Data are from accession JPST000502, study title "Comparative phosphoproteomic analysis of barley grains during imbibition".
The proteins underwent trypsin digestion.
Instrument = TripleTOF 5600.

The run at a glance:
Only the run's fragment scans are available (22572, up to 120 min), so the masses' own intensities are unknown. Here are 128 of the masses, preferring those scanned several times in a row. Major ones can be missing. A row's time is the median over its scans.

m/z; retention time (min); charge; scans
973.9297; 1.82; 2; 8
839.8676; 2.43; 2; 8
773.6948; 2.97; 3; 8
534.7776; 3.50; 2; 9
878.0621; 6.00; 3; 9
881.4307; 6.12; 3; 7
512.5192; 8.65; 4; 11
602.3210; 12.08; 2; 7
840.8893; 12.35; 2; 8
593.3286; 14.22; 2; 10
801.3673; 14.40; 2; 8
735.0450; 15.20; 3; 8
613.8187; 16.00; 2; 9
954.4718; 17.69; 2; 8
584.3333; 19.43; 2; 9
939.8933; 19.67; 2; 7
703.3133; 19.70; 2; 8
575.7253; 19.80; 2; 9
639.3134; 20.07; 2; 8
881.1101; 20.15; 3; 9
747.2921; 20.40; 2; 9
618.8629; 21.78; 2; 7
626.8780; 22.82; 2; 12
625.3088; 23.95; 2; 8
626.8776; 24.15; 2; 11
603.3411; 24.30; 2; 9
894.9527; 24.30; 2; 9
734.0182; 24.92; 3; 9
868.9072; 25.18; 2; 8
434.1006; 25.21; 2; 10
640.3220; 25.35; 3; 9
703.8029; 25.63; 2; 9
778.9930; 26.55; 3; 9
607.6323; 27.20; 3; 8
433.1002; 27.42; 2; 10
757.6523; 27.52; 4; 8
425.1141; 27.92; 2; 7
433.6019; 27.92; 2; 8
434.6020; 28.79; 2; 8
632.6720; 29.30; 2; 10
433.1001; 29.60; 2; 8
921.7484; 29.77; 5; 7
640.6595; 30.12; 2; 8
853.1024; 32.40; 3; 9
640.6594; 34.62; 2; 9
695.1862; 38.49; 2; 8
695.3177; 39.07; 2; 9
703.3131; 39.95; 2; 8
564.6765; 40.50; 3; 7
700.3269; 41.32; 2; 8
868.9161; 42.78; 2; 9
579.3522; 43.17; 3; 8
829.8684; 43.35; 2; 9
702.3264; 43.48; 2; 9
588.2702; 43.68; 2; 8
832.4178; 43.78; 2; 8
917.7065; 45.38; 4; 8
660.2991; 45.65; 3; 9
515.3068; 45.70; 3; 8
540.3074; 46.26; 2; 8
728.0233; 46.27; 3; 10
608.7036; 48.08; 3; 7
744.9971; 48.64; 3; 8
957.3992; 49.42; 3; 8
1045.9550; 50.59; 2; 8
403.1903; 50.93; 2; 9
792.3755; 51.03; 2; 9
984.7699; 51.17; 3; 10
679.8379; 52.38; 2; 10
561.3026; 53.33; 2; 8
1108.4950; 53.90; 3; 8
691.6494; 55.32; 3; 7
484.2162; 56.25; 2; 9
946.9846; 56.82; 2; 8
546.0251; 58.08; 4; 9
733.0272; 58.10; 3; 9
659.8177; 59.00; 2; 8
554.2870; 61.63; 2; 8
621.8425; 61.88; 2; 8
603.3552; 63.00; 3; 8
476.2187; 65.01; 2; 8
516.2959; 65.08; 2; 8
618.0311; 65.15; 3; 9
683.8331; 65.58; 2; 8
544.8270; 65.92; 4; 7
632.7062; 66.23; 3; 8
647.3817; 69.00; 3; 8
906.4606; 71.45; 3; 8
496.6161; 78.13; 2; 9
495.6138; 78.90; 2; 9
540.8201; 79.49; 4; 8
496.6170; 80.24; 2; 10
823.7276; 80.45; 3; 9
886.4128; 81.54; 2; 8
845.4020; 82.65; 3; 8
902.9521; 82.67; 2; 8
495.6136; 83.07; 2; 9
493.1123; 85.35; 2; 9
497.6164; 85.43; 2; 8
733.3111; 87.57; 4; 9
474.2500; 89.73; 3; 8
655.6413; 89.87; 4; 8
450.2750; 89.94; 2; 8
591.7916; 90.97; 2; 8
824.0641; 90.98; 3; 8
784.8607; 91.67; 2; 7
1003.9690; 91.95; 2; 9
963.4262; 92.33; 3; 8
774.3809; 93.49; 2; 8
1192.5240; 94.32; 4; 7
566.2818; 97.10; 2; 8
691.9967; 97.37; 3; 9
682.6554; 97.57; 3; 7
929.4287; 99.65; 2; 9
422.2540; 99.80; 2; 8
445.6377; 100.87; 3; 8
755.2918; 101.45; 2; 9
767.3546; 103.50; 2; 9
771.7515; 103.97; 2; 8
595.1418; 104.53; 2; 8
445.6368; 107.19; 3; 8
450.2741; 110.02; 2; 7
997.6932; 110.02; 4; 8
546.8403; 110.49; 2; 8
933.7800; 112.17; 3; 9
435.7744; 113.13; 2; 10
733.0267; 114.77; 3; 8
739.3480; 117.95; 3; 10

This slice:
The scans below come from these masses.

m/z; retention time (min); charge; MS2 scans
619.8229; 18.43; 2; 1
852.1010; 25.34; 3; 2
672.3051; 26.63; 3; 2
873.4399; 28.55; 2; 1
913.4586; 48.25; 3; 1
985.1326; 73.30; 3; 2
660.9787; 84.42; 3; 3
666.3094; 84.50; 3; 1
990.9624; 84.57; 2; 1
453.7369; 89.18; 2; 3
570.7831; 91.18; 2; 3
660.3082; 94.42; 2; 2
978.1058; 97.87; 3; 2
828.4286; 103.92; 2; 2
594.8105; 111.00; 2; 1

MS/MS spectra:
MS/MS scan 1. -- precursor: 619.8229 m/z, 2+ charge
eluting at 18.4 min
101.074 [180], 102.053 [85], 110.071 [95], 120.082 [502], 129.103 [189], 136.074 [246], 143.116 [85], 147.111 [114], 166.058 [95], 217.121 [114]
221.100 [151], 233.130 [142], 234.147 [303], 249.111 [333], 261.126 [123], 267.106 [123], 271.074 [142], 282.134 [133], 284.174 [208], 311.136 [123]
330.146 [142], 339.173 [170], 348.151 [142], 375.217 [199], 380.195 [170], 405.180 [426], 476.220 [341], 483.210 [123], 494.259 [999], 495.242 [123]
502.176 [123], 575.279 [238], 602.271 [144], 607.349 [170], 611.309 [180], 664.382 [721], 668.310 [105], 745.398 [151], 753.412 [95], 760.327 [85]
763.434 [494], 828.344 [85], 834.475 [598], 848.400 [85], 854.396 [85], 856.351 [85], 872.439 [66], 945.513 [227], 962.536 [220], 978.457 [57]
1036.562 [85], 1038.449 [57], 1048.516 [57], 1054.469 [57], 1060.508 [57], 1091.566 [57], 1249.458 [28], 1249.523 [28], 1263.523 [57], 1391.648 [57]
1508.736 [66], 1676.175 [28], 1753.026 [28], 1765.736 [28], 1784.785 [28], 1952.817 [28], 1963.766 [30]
Candidates, best first:
1. FEQAVGLPYSK | very strong, 99%
Interpreted peaks: 120.082 is imm F, 129.103 is y1-H2O, 136.074 is imm Y, 147.111 is y1, 217.121 is y2-NH3, 233.130 is int. PY-CO, 234.147 is y2, 261.126 is int. PY, 405.180 is b3, 476.220 is b4, 494.259 is y4, 575.279 is b5, 607.349 is y5, 611.309 is prec-NH3^2, 745.398 is b7, 763.434 is y7, 834.475 is y8, 945.513 is y9-NH3, 962.536 is y9, 1091.566 is y10

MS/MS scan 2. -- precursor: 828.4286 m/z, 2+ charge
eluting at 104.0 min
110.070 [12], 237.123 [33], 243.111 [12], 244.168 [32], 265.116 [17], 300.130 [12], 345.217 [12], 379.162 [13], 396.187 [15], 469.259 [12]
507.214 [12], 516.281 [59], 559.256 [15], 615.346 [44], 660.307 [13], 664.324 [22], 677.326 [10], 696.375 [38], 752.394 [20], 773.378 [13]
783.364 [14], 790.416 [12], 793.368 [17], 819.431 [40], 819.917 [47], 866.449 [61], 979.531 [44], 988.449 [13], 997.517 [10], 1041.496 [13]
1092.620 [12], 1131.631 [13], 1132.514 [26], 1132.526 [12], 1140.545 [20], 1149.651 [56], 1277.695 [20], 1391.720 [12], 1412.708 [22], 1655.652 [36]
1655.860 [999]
Candidates, best first:
1. TYNQGLINHVGGGTPK | very strong, 99%
Interpreted peaks: 110.070 is imm H, 237.123 is a2, 244.168 is y2, 265.116 is b2, 300.130 is int. NQG, 345.217 is y3, 379.162 is b3, 507.214 is b4, 516.281 is y6, 615.346 is y7, 660.307 is b6-NH3, 677.326 is b6, 696.375 is y14^2, 752.394 is y8, 773.378 is b7-NH3, 790.416 is b7, 819.431 is prec-H2O^2, 819.917 is prec-NH3^2, 866.449 is y9, 979.531 is y10, 1041.496 is b9, 1092.620 is y11, 1131.631 is y12-H2O, 1149.651 is y12, 1277.695 is y13, 1391.720 is y14, 1412.708 is b14, 1655.860 is prec

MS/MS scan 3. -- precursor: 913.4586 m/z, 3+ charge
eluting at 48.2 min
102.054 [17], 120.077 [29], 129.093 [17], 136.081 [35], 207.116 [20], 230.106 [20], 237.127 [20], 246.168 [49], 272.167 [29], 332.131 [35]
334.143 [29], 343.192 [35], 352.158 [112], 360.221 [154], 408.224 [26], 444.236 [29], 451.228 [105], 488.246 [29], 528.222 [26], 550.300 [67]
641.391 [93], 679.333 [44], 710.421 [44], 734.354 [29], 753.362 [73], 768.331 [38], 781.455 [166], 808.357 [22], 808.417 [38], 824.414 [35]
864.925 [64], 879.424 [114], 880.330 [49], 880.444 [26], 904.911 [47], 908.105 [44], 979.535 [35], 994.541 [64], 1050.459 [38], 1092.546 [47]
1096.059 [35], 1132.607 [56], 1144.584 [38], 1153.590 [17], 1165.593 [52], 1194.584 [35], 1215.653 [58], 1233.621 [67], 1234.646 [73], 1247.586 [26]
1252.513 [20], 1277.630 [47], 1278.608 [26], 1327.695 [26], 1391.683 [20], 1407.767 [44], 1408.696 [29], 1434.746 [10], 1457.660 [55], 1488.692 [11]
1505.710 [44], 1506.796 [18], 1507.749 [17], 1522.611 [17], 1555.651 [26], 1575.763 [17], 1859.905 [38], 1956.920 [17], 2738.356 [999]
Candidates, best first:
1. DVHVVEKPDITPMNANVAS[Phospho]PAINVK | very strong, 99%
Interpreted peaks: 102.054 is imm E, 334.143 is b3-H2O, 343.192 is y3-NH3, 352.158 is b3, 360.221 is y3, 444.236 is b8-NH3^2, 451.228 is b4, 528.222 is int. PMNAN, 550.300 is b5, 641.391 is y6, 679.333 is b6, 710.421 is y7-H3PO4, 753.362 is y14^2, 781.455 is y8-H3PO4, 879.424 is y8, 1092.546 is y10, 1132.607 is b10, 1144.584 is y21^2, 1215.653 is b11-H2O, 1233.621 is b11, 1277.630 is y12, 1407.767 is y14-H3PO4, 1488.692 is y14-NH3, 1505.710 is y14, 1575.763 is b14, 1859.905 is b17, 2738.356 is prec

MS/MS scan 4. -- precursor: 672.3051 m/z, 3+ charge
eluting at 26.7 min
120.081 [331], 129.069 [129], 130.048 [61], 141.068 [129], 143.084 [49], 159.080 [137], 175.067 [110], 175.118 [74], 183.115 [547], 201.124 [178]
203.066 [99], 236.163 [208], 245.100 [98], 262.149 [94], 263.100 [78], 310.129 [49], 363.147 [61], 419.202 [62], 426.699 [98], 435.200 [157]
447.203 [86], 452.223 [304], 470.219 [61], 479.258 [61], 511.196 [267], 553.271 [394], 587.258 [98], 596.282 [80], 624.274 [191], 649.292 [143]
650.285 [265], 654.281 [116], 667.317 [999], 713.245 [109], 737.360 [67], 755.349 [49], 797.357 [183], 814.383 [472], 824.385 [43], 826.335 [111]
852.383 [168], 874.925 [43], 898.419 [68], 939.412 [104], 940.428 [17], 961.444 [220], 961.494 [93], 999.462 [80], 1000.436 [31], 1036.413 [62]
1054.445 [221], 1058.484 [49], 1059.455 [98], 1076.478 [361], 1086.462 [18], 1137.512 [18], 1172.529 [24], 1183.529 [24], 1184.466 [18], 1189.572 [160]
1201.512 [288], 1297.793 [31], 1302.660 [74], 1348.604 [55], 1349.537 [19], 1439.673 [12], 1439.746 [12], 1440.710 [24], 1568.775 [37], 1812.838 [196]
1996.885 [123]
Candidates, best first:
1. DSPM[Oxidation]EHILDFFNTW[Trp->Kynurenin]SR | strong, 85%
2. other | very weak, 15%
Interpreted peaks: 120.081 is imm F, 175.118 is y1, 203.066 is b2, 262.149 is y2, 263.100 is int. DF, 435.200 is y3-NH3, 452.223 is y3, 470.219 is b8^2, 479.258 is int. HILD, 511.196 is int. PM[Oxidation]EH, 553.271 is y4, 650.285 is y5-NH3, 667.317 is y5, 713.245 is b6, 737.360 is int. PM[Oxidation]EHIL, 797.357 is y6-NH3, 814.383 is y6, 826.335 is b7, 898.419 is y14-NH3^2, 939.412 is b8, 961.444 is y7, 1054.445 is b9, 1058.484 is y8-H2O, 1059.455 is y8-NH3, 1076.478 is y8, 1137.512 is b10-CH4SO, 1172.529 is y9-NH3, 1183.529 is b10-H2O, 1189.572 is y9, 1201.512 is b10, 1302.660 is y10, 1348.604 is b11, 1568.775 is y12, 1812.838 is y14

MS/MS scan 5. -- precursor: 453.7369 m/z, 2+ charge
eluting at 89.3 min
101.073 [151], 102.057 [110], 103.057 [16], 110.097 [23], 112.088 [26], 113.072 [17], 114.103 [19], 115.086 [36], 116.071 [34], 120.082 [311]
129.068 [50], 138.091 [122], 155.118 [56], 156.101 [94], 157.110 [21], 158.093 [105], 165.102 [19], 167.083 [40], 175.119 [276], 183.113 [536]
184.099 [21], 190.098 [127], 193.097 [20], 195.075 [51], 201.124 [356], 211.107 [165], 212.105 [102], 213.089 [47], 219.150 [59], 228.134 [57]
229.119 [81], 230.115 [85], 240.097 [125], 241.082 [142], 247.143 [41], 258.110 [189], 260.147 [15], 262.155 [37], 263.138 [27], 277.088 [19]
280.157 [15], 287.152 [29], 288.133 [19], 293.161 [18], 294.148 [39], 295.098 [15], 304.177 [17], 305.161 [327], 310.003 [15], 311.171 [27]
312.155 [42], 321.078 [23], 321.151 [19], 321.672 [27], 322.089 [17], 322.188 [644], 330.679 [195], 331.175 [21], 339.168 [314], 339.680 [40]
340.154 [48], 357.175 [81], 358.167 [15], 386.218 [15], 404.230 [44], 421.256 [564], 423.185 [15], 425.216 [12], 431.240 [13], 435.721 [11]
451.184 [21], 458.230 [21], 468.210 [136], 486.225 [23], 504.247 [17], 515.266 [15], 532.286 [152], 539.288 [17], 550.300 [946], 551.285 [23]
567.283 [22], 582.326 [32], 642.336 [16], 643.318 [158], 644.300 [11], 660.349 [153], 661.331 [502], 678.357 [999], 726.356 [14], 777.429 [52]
Candidates, best first:
1. EVQEVFR | very strong, 99%
Interpreted peaks: 102.057 is a1, 112.088 is imm R-NH3, 120.082 is imm F, 157.110 is y1-H2O, 158.093 is y1-NH3, 175.119 is y1, 201.124 is a2, 211.107 is b2-H2O, 219.150 is int. VF-CO, 228.134 is int. VQ, 229.119 is b2, 230.115 is int. QE-CO, 240.097 is int. QE-H2O, 247.143 is int. VF, 258.110 is int. QE, 304.177 is y2-H2O, 305.161 is y2-NH3, 322.188 is y2, 330.679 is y5-H2O^2, 339.168 is b3-H2O, 339.680 is y5^2, 340.154 is b3-NH3, 357.175 is b3, 404.230 is y3-NH3, 421.256 is y3, 468.210 is b4-H2O, 486.225 is b4, 504.247 is int. QEVF, 532.286 is y4-H2O, 550.300 is y4, 567.283 is b5-H2O, 660.349 is y5-H2O, 661.331 is y5-NH3, 678.357 is y5, 777.429 is y6

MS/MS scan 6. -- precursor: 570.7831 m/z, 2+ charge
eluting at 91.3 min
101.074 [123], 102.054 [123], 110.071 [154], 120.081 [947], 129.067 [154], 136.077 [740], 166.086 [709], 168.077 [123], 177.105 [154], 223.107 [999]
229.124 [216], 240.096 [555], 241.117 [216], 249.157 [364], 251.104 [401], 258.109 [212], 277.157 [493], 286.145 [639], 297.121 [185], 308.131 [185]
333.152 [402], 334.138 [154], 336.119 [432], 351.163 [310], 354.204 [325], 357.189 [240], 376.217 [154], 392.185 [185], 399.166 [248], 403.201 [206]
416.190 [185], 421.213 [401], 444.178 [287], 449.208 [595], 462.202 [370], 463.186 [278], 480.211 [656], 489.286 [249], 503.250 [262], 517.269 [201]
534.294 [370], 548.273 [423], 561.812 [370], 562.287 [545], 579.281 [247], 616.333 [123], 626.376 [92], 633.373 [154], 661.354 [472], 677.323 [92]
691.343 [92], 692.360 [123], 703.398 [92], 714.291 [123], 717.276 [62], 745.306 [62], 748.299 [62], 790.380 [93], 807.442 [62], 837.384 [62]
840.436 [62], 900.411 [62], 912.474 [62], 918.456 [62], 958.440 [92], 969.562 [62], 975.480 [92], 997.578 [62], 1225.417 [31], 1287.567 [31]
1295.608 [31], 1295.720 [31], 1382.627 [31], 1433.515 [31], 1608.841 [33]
Candidates, best first:
1. LGDYLVEQGF | very strong, 99%
Interpreted peaks: 102.054 is imm E, 120.081 is imm F, 136.077 is imm Y, 166.086 is y1, 223.107 is y2, 240.096 is int. EQ-H2O, 258.109 is int. EQ, 334.138 is y3-NH3, 336.119 is int. GDY, 351.163 is y3, 449.208 is b4, 462.202 is y4-H2O, 463.186 is y4-NH3, 480.211 is y4, 534.294 is a5, 562.287 is b5, 579.281 is y5, 661.354 is b6, 692.360 is y6, 918.456 is b8, 958.440 is b9-NH3, 975.480 is b9

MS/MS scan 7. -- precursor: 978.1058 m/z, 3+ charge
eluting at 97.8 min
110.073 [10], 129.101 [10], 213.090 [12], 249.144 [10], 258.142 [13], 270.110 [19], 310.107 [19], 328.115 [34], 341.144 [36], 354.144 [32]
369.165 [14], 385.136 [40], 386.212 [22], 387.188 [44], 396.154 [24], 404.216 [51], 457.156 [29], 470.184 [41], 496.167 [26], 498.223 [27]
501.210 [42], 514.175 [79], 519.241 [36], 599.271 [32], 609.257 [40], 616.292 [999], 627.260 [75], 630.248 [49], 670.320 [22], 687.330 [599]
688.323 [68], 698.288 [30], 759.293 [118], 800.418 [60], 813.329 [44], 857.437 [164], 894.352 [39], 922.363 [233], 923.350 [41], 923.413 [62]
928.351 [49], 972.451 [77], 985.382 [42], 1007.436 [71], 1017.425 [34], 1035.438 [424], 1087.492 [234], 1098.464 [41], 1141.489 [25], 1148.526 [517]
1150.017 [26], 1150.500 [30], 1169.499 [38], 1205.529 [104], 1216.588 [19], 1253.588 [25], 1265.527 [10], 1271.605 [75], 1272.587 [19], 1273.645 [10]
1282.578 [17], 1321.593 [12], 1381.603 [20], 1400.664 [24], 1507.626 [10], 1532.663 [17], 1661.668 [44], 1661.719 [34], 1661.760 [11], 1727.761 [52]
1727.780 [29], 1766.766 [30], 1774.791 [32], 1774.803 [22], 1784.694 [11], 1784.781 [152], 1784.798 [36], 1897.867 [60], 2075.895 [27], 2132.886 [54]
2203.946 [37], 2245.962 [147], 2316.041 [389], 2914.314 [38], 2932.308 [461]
Candidates, best first:
1. DTHFEEYIIGPDDELADDGLAPDQEK | very strong, 99%
Interpreted peaks: 110.073 is imm H, 129.101 is y1-H2O, 258.142 is y2-H2O, 270.110 is int. GPD, 328.115 is int. PDD, 341.144 is int. PDQ, 354.144 is b3, 385.136 is int. GPDD, 387.188 is y3-NH3, 404.216 is y3, 457.156 is int. PDDE, 501.210 is b4, 519.241 is y4, 599.271 is y5-NH3, 616.292 is y5, 630.248 is b5, 687.330 is y6, 759.293 is b6, 800.418 is y7, 857.437 is y8, 922.363 is b7, 923.413 is b16^2, 972.451 is y9, 1017.425 is b8-H2O, 1035.438 is b8, 1087.492 is y10, 1141.489 is y11-NH3, 1148.526 is b9, 1150.017 is b21-H2O^2, 1205.529 is b10, 1253.588 is y12-H2O, 1271.605 is y12, 1400.664 is y13, 1532.663 is b13, 1661.719 is b14, 1727.761 is y16, 1766.766 is y17-H2O, 1774.791 is b15, 1784.781 is y17, 1897.867 is y18, 2075.895 is b18, 2132.886 is b19, 2245.962 is b20, 2932.308 is prec

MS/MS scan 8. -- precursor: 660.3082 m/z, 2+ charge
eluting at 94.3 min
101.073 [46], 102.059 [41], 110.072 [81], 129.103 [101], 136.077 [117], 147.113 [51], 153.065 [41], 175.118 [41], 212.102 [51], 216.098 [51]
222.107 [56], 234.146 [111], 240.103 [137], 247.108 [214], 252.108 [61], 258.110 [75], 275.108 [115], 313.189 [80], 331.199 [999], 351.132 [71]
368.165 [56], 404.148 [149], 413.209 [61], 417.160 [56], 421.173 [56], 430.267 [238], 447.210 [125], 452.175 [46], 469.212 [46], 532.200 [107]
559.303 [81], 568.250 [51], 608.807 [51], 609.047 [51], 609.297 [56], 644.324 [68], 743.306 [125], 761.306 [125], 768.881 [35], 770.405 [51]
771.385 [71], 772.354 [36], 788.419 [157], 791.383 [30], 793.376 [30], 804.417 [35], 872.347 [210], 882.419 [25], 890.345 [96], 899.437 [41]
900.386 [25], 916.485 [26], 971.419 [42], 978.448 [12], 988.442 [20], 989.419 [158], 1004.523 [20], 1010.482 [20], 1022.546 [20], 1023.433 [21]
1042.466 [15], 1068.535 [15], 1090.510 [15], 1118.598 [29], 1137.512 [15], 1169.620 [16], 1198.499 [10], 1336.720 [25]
Candidates, best first:
1. [Gln->pyro-Glu]-QYEQQTEVPSK | very strong, 99%
Interpreted peaks: 101.073 is imm Q, 129.103 is y1-H2O, 136.077 is imm Y, 147.113 is y1, 234.146 is y2, 247.108 is a2, 258.110 is int. EQ, 275.108 is b2, 313.189 is y3-H2O, 331.199 is y3, 404.148 is b3, 421.173 is int. YEQ, 430.267 is y4, 532.200 is b4, 559.303 is y5, 743.306 is b6-H2O, 761.306 is b6, 770.405 is y7-H2O, 771.385 is y7-NH3, 788.419 is y7, 872.347 is b7-H2O, 890.345 is b7, 899.437 is y8-NH3, 916.485 is y8, 971.419 is b8-H2O, 989.419 is b8

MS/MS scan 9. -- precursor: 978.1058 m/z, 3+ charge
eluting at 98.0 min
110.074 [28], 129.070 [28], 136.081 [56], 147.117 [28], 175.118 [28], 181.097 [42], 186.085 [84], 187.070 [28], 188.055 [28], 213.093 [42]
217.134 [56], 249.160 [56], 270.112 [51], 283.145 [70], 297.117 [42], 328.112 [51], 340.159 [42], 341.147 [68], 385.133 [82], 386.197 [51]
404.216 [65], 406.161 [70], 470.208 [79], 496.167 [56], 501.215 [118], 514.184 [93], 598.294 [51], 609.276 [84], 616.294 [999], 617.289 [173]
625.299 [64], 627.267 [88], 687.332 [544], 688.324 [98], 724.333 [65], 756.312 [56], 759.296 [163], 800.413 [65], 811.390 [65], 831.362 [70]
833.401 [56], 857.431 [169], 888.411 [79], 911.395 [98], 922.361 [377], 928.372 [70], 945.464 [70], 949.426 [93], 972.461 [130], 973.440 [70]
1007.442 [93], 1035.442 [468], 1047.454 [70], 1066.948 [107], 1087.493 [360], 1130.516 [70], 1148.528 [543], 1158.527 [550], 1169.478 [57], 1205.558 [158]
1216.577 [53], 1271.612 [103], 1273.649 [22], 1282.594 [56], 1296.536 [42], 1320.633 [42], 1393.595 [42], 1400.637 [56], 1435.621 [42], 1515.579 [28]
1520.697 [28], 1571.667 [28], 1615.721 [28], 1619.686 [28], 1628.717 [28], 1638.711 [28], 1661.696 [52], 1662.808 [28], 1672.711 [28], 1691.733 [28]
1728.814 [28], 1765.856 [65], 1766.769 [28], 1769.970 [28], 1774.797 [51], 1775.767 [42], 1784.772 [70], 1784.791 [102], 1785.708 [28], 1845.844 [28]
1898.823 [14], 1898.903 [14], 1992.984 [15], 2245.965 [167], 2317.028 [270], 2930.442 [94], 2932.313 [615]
The same precursor as scan 7 and at about the same time. The peaks in common include that scan's y6, y7, y8, y9, y10, y12, y13 and y17.
Candidates, best first:
1. DTHFEEYIIGPDDELADDGLAPDQEK | very strong, 99%
Interpreted peaks: 110.074 is imm H, 187.070 is int. AD, 328.112 is int. PDD, 341.147 is int. PDQ, 386.197 is y3-H2O, 404.216 is y3, 406.161 is int. FEE, 501.215 is b4, 598.294 is y5-H2O, 616.294 is y5, 687.332 is y6, 759.296 is b6, 800.413 is y7, 831.362 is b14^2, 857.431 is y8, 922.361 is b7, 949.426 is y18^2, 972.461 is y9, 1007.442 is a8, 1035.442 is b8, 1066.948 is b19^2, 1087.493 is y10, 1130.516 is b9-H2O, 1148.528 is b9, 1158.527 is y11, 1205.558 is b10, 1216.577 is y22^2, 1271.612 is y12, 1393.595 is b25^2, 1400.637 is y13, 1661.696 is b14, 1766.769 is y17-H2O, 1774.797 is b15, 1784.791 is y17, 1845.844 is b16, 2245.965 is b20, 2317.028 is b21, 2932.313 is prec

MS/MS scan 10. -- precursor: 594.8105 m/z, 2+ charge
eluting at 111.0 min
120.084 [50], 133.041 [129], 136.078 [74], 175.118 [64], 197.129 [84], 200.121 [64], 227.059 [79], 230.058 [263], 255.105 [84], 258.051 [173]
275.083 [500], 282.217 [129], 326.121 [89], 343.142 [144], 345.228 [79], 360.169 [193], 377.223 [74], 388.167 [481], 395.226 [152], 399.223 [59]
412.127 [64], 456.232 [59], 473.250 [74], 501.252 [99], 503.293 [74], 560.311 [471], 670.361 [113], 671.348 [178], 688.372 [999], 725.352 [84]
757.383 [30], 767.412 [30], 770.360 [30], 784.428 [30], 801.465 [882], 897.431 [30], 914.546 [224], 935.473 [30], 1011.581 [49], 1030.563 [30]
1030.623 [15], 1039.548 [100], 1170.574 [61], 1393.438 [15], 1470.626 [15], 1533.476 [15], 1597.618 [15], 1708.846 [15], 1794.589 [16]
Candidates, best first:
1. C[Carbamidomethyl]NIIQGSIQR | very strong, 99%
Interpreted peaks: 133.041 is a1, 175.118 is y1, 258.051 is b2-NH3, 275.083 is b2, 360.169 is a3, 388.167 is b3, 501.252 is b4, 503.293 is y4, 560.311 is y5, 670.361 is y6-H2O, 671.348 is y6-NH3, 688.372 is y6, 784.428 is y7-NH3, 801.465 is y7, 914.546 is y8, 1011.581 is y9-NH3

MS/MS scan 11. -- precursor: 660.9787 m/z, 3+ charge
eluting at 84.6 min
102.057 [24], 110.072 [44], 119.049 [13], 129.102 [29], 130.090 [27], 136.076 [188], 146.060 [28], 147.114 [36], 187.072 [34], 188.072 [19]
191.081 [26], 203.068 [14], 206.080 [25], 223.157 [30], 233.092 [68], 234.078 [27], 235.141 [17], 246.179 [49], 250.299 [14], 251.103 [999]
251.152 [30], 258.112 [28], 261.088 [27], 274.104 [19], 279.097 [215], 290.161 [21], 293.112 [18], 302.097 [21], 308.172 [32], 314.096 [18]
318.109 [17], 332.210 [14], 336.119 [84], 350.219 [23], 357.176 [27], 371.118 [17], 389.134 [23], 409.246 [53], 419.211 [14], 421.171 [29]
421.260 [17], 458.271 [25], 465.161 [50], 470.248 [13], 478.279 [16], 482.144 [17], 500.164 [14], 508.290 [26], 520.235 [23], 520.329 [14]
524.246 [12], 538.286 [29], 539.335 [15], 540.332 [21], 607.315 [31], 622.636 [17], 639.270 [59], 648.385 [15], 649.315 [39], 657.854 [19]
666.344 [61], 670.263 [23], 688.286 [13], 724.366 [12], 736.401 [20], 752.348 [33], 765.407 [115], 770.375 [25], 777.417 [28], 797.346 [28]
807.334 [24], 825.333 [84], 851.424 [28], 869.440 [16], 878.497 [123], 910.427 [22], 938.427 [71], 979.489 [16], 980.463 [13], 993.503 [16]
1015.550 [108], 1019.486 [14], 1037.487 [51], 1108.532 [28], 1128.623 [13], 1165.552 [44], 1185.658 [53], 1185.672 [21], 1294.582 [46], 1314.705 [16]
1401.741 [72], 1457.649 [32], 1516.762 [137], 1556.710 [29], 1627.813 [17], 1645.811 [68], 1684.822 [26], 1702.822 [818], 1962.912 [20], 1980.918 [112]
Candidates, best first:
1. DYGEDSEGLHIVQEYVK | very strong, 99%
Interpreted peaks: 110.072 is imm H, 129.102 is y1-H2O, 136.076 is imm Y, 147.114 is y1, 187.072 is int. GE, 203.068 is int. DS, 223.157 is int. LH-CO, 246.179 is y2, 251.103 is a2, 251.152 is int. LH, 261.088 is b2-H2O, 274.104 is int. SEG, 279.097 is b2, 293.112 is int. EY, 302.097 is int. GED, 308.172 is int. GLH, 318.109 is b3-H2O, 336.119 is b3, 350.219 is int. HIV, 357.176 is int. VQE, 409.246 is y3, 421.171 is int. QEY, 465.161 is b4, 478.279 is int. HIVQ, 520.235 is int. VQEY, 538.286 is y4, 622.636 is y16^3, 649.315 is y5-NH3, 657.854 is y11^2, 666.344 is y5, 765.407 is y6, 878.497 is y7, 1015.550 is y8, 1128.623 is y9, 1185.658 is y10, 1314.705 is y11, 1401.741 is y12, 1516.762 is y13, 1627.813 is y14-H2O, 1645.811 is y14, 1684.822 is y15-H2O, 1702.822 is y15, 1980.918 is prec

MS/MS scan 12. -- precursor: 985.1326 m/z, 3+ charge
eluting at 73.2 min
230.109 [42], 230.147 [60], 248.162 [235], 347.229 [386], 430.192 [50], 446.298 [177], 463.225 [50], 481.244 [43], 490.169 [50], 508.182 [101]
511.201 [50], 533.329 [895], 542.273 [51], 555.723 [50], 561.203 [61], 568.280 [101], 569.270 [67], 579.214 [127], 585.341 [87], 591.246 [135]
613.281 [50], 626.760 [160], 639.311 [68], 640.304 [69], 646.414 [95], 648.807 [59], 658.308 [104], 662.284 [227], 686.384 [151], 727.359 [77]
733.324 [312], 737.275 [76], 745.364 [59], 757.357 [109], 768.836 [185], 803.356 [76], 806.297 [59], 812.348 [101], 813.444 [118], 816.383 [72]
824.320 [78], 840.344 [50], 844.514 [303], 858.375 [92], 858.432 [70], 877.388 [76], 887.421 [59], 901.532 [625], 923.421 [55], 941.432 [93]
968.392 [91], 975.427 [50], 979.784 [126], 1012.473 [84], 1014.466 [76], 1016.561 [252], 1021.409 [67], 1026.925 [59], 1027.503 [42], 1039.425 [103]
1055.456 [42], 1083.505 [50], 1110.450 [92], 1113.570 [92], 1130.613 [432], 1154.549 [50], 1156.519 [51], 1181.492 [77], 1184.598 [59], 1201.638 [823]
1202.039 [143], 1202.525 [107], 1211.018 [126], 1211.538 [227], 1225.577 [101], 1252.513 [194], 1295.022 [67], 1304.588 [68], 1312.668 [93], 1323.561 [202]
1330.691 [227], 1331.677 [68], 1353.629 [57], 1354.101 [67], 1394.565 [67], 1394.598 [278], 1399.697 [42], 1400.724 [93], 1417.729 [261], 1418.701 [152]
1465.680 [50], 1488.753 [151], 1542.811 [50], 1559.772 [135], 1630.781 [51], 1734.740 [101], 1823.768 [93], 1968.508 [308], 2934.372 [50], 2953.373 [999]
Candidates, best first:
1. AAS[Phospho]PTASASGSAAAAAAAASEANDGPTLSVVTK | strong, 95%
Interpreted peaks: 230.147 is y2-H2O, 248.162 is y2, 347.229 is y3, 446.298 is y4, 481.244 is b6-H3PO4, 490.169 is b5-H2O, 508.182 is b5, 533.329 is y5, 561.203 is b6-H2O, 568.280 is b7-H3PO4, 579.214 is b6, 639.311 is b8-H3PO4, 646.414 is y6, 737.275 is b8, 806.297 is b9-H2O, 824.320 is b9, 844.514 is y8, 901.532 is y9, 941.432 is b12-H3PO4, 1012.473 is b13-H3PO4, 1016.561 is y10, 1021.409 is b12-H2O, 1039.425 is b12, 1083.505 is b14-H3PO4, 1110.450 is b13, 1113.570 is y11-NH3, 1130.613 is y11, 1154.549 is b15-H3PO4, 1181.492 is b14, 1184.598 is y12-NH3, 1201.638 is y12, 1225.577 is b16-H3PO4, 1252.513 is b15, 1312.668 is y13-H2O, 1323.561 is b16, 1330.691 is y13, 1394.598 is b17, 1399.697 is y14-H2O, 1417.729 is y14, 1488.753 is y15, 1559.772 is y16, 1734.740 is b21-H2O, 1823.768 is b22, 2953.373 is prec

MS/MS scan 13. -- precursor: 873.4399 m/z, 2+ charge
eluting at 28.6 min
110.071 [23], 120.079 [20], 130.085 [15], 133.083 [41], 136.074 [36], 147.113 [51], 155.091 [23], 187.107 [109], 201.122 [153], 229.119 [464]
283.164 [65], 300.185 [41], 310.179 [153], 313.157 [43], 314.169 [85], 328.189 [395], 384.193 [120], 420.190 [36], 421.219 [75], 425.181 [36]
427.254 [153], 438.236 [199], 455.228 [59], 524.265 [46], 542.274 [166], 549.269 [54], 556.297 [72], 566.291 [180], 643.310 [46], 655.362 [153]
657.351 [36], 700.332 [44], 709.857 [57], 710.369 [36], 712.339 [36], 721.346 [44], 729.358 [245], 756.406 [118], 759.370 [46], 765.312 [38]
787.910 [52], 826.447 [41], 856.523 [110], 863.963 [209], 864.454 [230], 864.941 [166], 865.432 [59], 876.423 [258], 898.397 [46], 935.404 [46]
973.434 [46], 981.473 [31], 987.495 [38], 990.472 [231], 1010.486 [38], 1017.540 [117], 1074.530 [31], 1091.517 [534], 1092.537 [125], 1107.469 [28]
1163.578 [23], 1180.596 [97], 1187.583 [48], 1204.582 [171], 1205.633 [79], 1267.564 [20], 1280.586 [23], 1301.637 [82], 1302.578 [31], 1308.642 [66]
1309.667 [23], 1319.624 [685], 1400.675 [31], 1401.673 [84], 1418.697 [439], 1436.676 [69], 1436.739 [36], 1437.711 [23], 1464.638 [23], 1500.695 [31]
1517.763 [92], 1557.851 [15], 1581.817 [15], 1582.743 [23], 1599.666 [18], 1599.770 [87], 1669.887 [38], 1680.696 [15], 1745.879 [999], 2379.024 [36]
Candidates, best first:
1. DLVVDLTNFYQQYK | very strong, 99%
Interpreted peaks: 120.079 is imm F, 130.085 is y1-NH3, 136.074 is imm Y, 147.113 is y1, 201.122 is a2, 229.119 is b2, 310.179 is y2, 314.169 is int. VVD, 328.189 is b3, 420.190 is int. YQQ, 425.181 is int. NFY, 427.254 is b4, 438.236 is y3, 524.265 is b5-H2O, 542.274 is b5, 549.269 is y4-NH3, 566.291 is y4, 655.362 is b6, 709.857 is y11^2, 712.339 is y5-NH3, 729.358 is y5, 756.406 is b7, 864.941 is prec-NH3^2, 876.423 is y6, 973.434 is y7-NH3, 990.472 is y7, 1017.540 is b9, 1091.517 is y8, 1163.578 is b10-NH3, 1180.596 is b10, 1187.583 is y9-NH3, 1204.582 is y9, 1301.637 is y10-H2O, 1302.578 is y10-NH3, 1308.642 is b11, 1319.624 is y10, 1400.675 is y11-H2O, 1401.673 is y11-NH3, 1418.697 is y11, 1517.763 is y12, 1582.743 is b13-NH3, 1599.770 is b13, 1745.879 is prec

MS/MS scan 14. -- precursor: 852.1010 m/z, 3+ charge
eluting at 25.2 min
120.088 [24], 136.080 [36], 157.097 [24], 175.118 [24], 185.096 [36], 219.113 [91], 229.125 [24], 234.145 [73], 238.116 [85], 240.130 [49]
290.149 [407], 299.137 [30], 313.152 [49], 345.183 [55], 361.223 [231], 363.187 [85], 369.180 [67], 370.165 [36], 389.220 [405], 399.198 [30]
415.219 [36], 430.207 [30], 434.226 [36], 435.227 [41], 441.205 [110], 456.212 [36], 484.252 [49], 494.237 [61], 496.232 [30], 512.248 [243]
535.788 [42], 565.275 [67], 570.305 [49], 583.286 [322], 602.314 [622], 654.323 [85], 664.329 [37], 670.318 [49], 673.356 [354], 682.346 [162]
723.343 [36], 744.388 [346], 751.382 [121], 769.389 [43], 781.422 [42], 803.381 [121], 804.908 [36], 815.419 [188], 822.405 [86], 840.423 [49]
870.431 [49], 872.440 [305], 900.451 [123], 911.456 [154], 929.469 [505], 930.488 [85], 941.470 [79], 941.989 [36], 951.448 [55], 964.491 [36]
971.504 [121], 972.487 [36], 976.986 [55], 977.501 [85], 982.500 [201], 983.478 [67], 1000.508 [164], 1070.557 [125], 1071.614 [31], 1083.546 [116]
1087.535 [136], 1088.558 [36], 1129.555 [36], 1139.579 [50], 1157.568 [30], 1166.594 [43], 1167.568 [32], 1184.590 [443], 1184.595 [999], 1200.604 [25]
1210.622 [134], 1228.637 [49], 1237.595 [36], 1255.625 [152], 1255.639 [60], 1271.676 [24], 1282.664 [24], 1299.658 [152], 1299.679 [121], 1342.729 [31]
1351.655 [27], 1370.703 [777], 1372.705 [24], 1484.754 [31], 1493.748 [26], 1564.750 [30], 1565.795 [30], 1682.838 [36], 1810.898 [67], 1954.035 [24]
Candidates, best first:
1. FAAVPSGGGGVAVSAAAPSAGGAAAPAAESK | very strong, 99%
Interpreted peaks: 157.097 is int. GV, 219.113 is b2, 234.145 is y2, 290.149 is b3, 299.137 is int. PSGG, 313.152 is int. PSAG, 345.183 is y3-H2O, 361.223 is a4, 363.187 is y3, 389.220 is b4, 434.226 is y4, 602.314 is y6, 673.356 is y7, 744.388 is y8, 815.419 is y9, 872.440 is y10, 900.451 is b11, 911.456 is y11-H2O, 929.469 is y11, 971.504 is b12, 982.500 is y12-H2O, 983.478 is y12-NH3, 1000.508 is y12, 1070.557 is b13, 1083.546 is y27^2, 1087.535 is y13, 1139.579 is b14-H2O, 1166.594 is y14-H2O, 1167.568 is y14-NH3, 1184.590 is y14, 1210.622 is b15-H2O, 1228.637 is b15, 1237.595 is y15-H2O, 1255.625 is y15, 1271.676 is a16, 1299.679 is b16, 1370.703 is b17, 1484.754 is y18, 1565.795 is y19-H2O, 1682.838 is b21, 1810.898 is b23

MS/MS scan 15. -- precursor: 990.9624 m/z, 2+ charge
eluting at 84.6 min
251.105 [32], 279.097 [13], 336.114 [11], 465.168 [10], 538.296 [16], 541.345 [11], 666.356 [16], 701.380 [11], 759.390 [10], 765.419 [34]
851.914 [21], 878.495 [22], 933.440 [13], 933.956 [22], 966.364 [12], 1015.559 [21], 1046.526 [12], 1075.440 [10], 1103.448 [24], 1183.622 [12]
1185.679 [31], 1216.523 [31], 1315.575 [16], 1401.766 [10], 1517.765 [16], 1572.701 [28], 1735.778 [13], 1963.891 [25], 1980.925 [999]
The same neutral mass as scan 11, at another charge and at about the same time. The peaks in common include that scan's b4, y4, y5, y6, y7, y8, y10 and y12.
Candidates, best first:
1. DYGEDSEGLHIVQEYVK | very strong, 99%
Interpreted peaks: 251.105 is a2, 279.097 is b2, 336.114 is b3, 465.168 is b4, 538.296 is y4, 666.356 is y5, 701.380 is y12^2, 765.419 is y6, 851.914 is y15^2, 878.495 is y7, 933.440 is y16^2, 966.364 is b9, 1015.559 is y8, 1075.440 is a10, 1103.448 is b10, 1185.679 is y10, 1216.523 is b11, 1315.575 is b12, 1401.766 is y12, 1572.701 is b14, 1735.778 is b15, 1980.925 is prec

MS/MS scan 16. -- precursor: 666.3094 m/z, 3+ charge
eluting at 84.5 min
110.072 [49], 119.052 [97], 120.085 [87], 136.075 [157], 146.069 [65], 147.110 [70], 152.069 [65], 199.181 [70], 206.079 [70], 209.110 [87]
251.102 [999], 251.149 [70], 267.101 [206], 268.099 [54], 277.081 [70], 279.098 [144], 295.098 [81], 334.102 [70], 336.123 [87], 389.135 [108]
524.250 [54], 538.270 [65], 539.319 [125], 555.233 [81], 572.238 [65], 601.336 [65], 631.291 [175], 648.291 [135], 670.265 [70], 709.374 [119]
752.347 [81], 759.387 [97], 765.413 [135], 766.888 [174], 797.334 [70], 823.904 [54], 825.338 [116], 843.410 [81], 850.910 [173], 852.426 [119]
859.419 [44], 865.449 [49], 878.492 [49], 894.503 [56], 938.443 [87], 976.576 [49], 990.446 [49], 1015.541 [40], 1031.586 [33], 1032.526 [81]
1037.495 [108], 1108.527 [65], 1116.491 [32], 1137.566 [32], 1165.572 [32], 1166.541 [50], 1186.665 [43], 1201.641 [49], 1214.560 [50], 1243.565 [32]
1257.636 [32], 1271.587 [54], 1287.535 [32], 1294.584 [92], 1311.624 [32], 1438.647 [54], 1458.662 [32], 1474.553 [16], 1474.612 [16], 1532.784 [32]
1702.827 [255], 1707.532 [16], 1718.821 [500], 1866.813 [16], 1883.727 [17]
Relative to scan 11, the neutral mass is about 15.99 Da heavier. The peaks in common include scan 11's b2, b3, y1, y6 and y7. Shifted by that mass: that scan's y10 to 1201.641, y13 to 1532.784, y15 to 1718.821.
Candidates, best first:
1. DYGEDSEGLH[Oxidation]IVQEYVK | weak, 60%
2. other | weak, 40%
Interpreted peaks: 110.072 is imm H, 136.075 is imm Y, 147.110 is y1, 251.102 is a2, 279.098 is b2, 336.123 is b3, 601.336 is y10^2, 709.374 is y12^2, 765.413 is y6, 766.888 is y13^2, 850.910 is y15-H2O^2, 878.492 is y7, 1201.641 is y10, 1532.784 is y13, 1718.821 is y15

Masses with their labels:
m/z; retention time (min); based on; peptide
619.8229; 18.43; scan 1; FEQAVGLPYSK
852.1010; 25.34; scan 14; FAAVPSGGGGVAVSAAAPSAGGAAAPAAESK
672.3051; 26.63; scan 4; DSPM[Oxidation]EHILDFFNTW[Trp->Kynurenin]SR
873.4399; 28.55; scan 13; DLVVDLTNFYQQYK
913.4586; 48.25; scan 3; DVHVVEKPDITPMNANVAS[Phospho]PAINVK
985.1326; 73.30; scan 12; AAS[Phospho]PTASASGSAAAAAAAASEANDGPTLSVVTK
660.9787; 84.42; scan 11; DYGEDSEGLHIVQEYVK
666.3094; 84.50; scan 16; DYGEDSEGLH[Oxidation]IVQEYVK (uncertain)
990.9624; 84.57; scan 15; DYGEDSEGLHIVQEYVK
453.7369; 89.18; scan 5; EVQEVFR
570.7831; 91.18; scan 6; LGDYLVEQGF
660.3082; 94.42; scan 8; [Gln->pyro-Glu]-QYEQQTEVPSK
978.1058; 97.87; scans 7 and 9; DTHFEEYIIGPDDELADDGLAPDQEK
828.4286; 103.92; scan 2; TYNQGLINHVGGGTPK
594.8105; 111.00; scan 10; C[Carbamidomethyl]NIIQGSIQR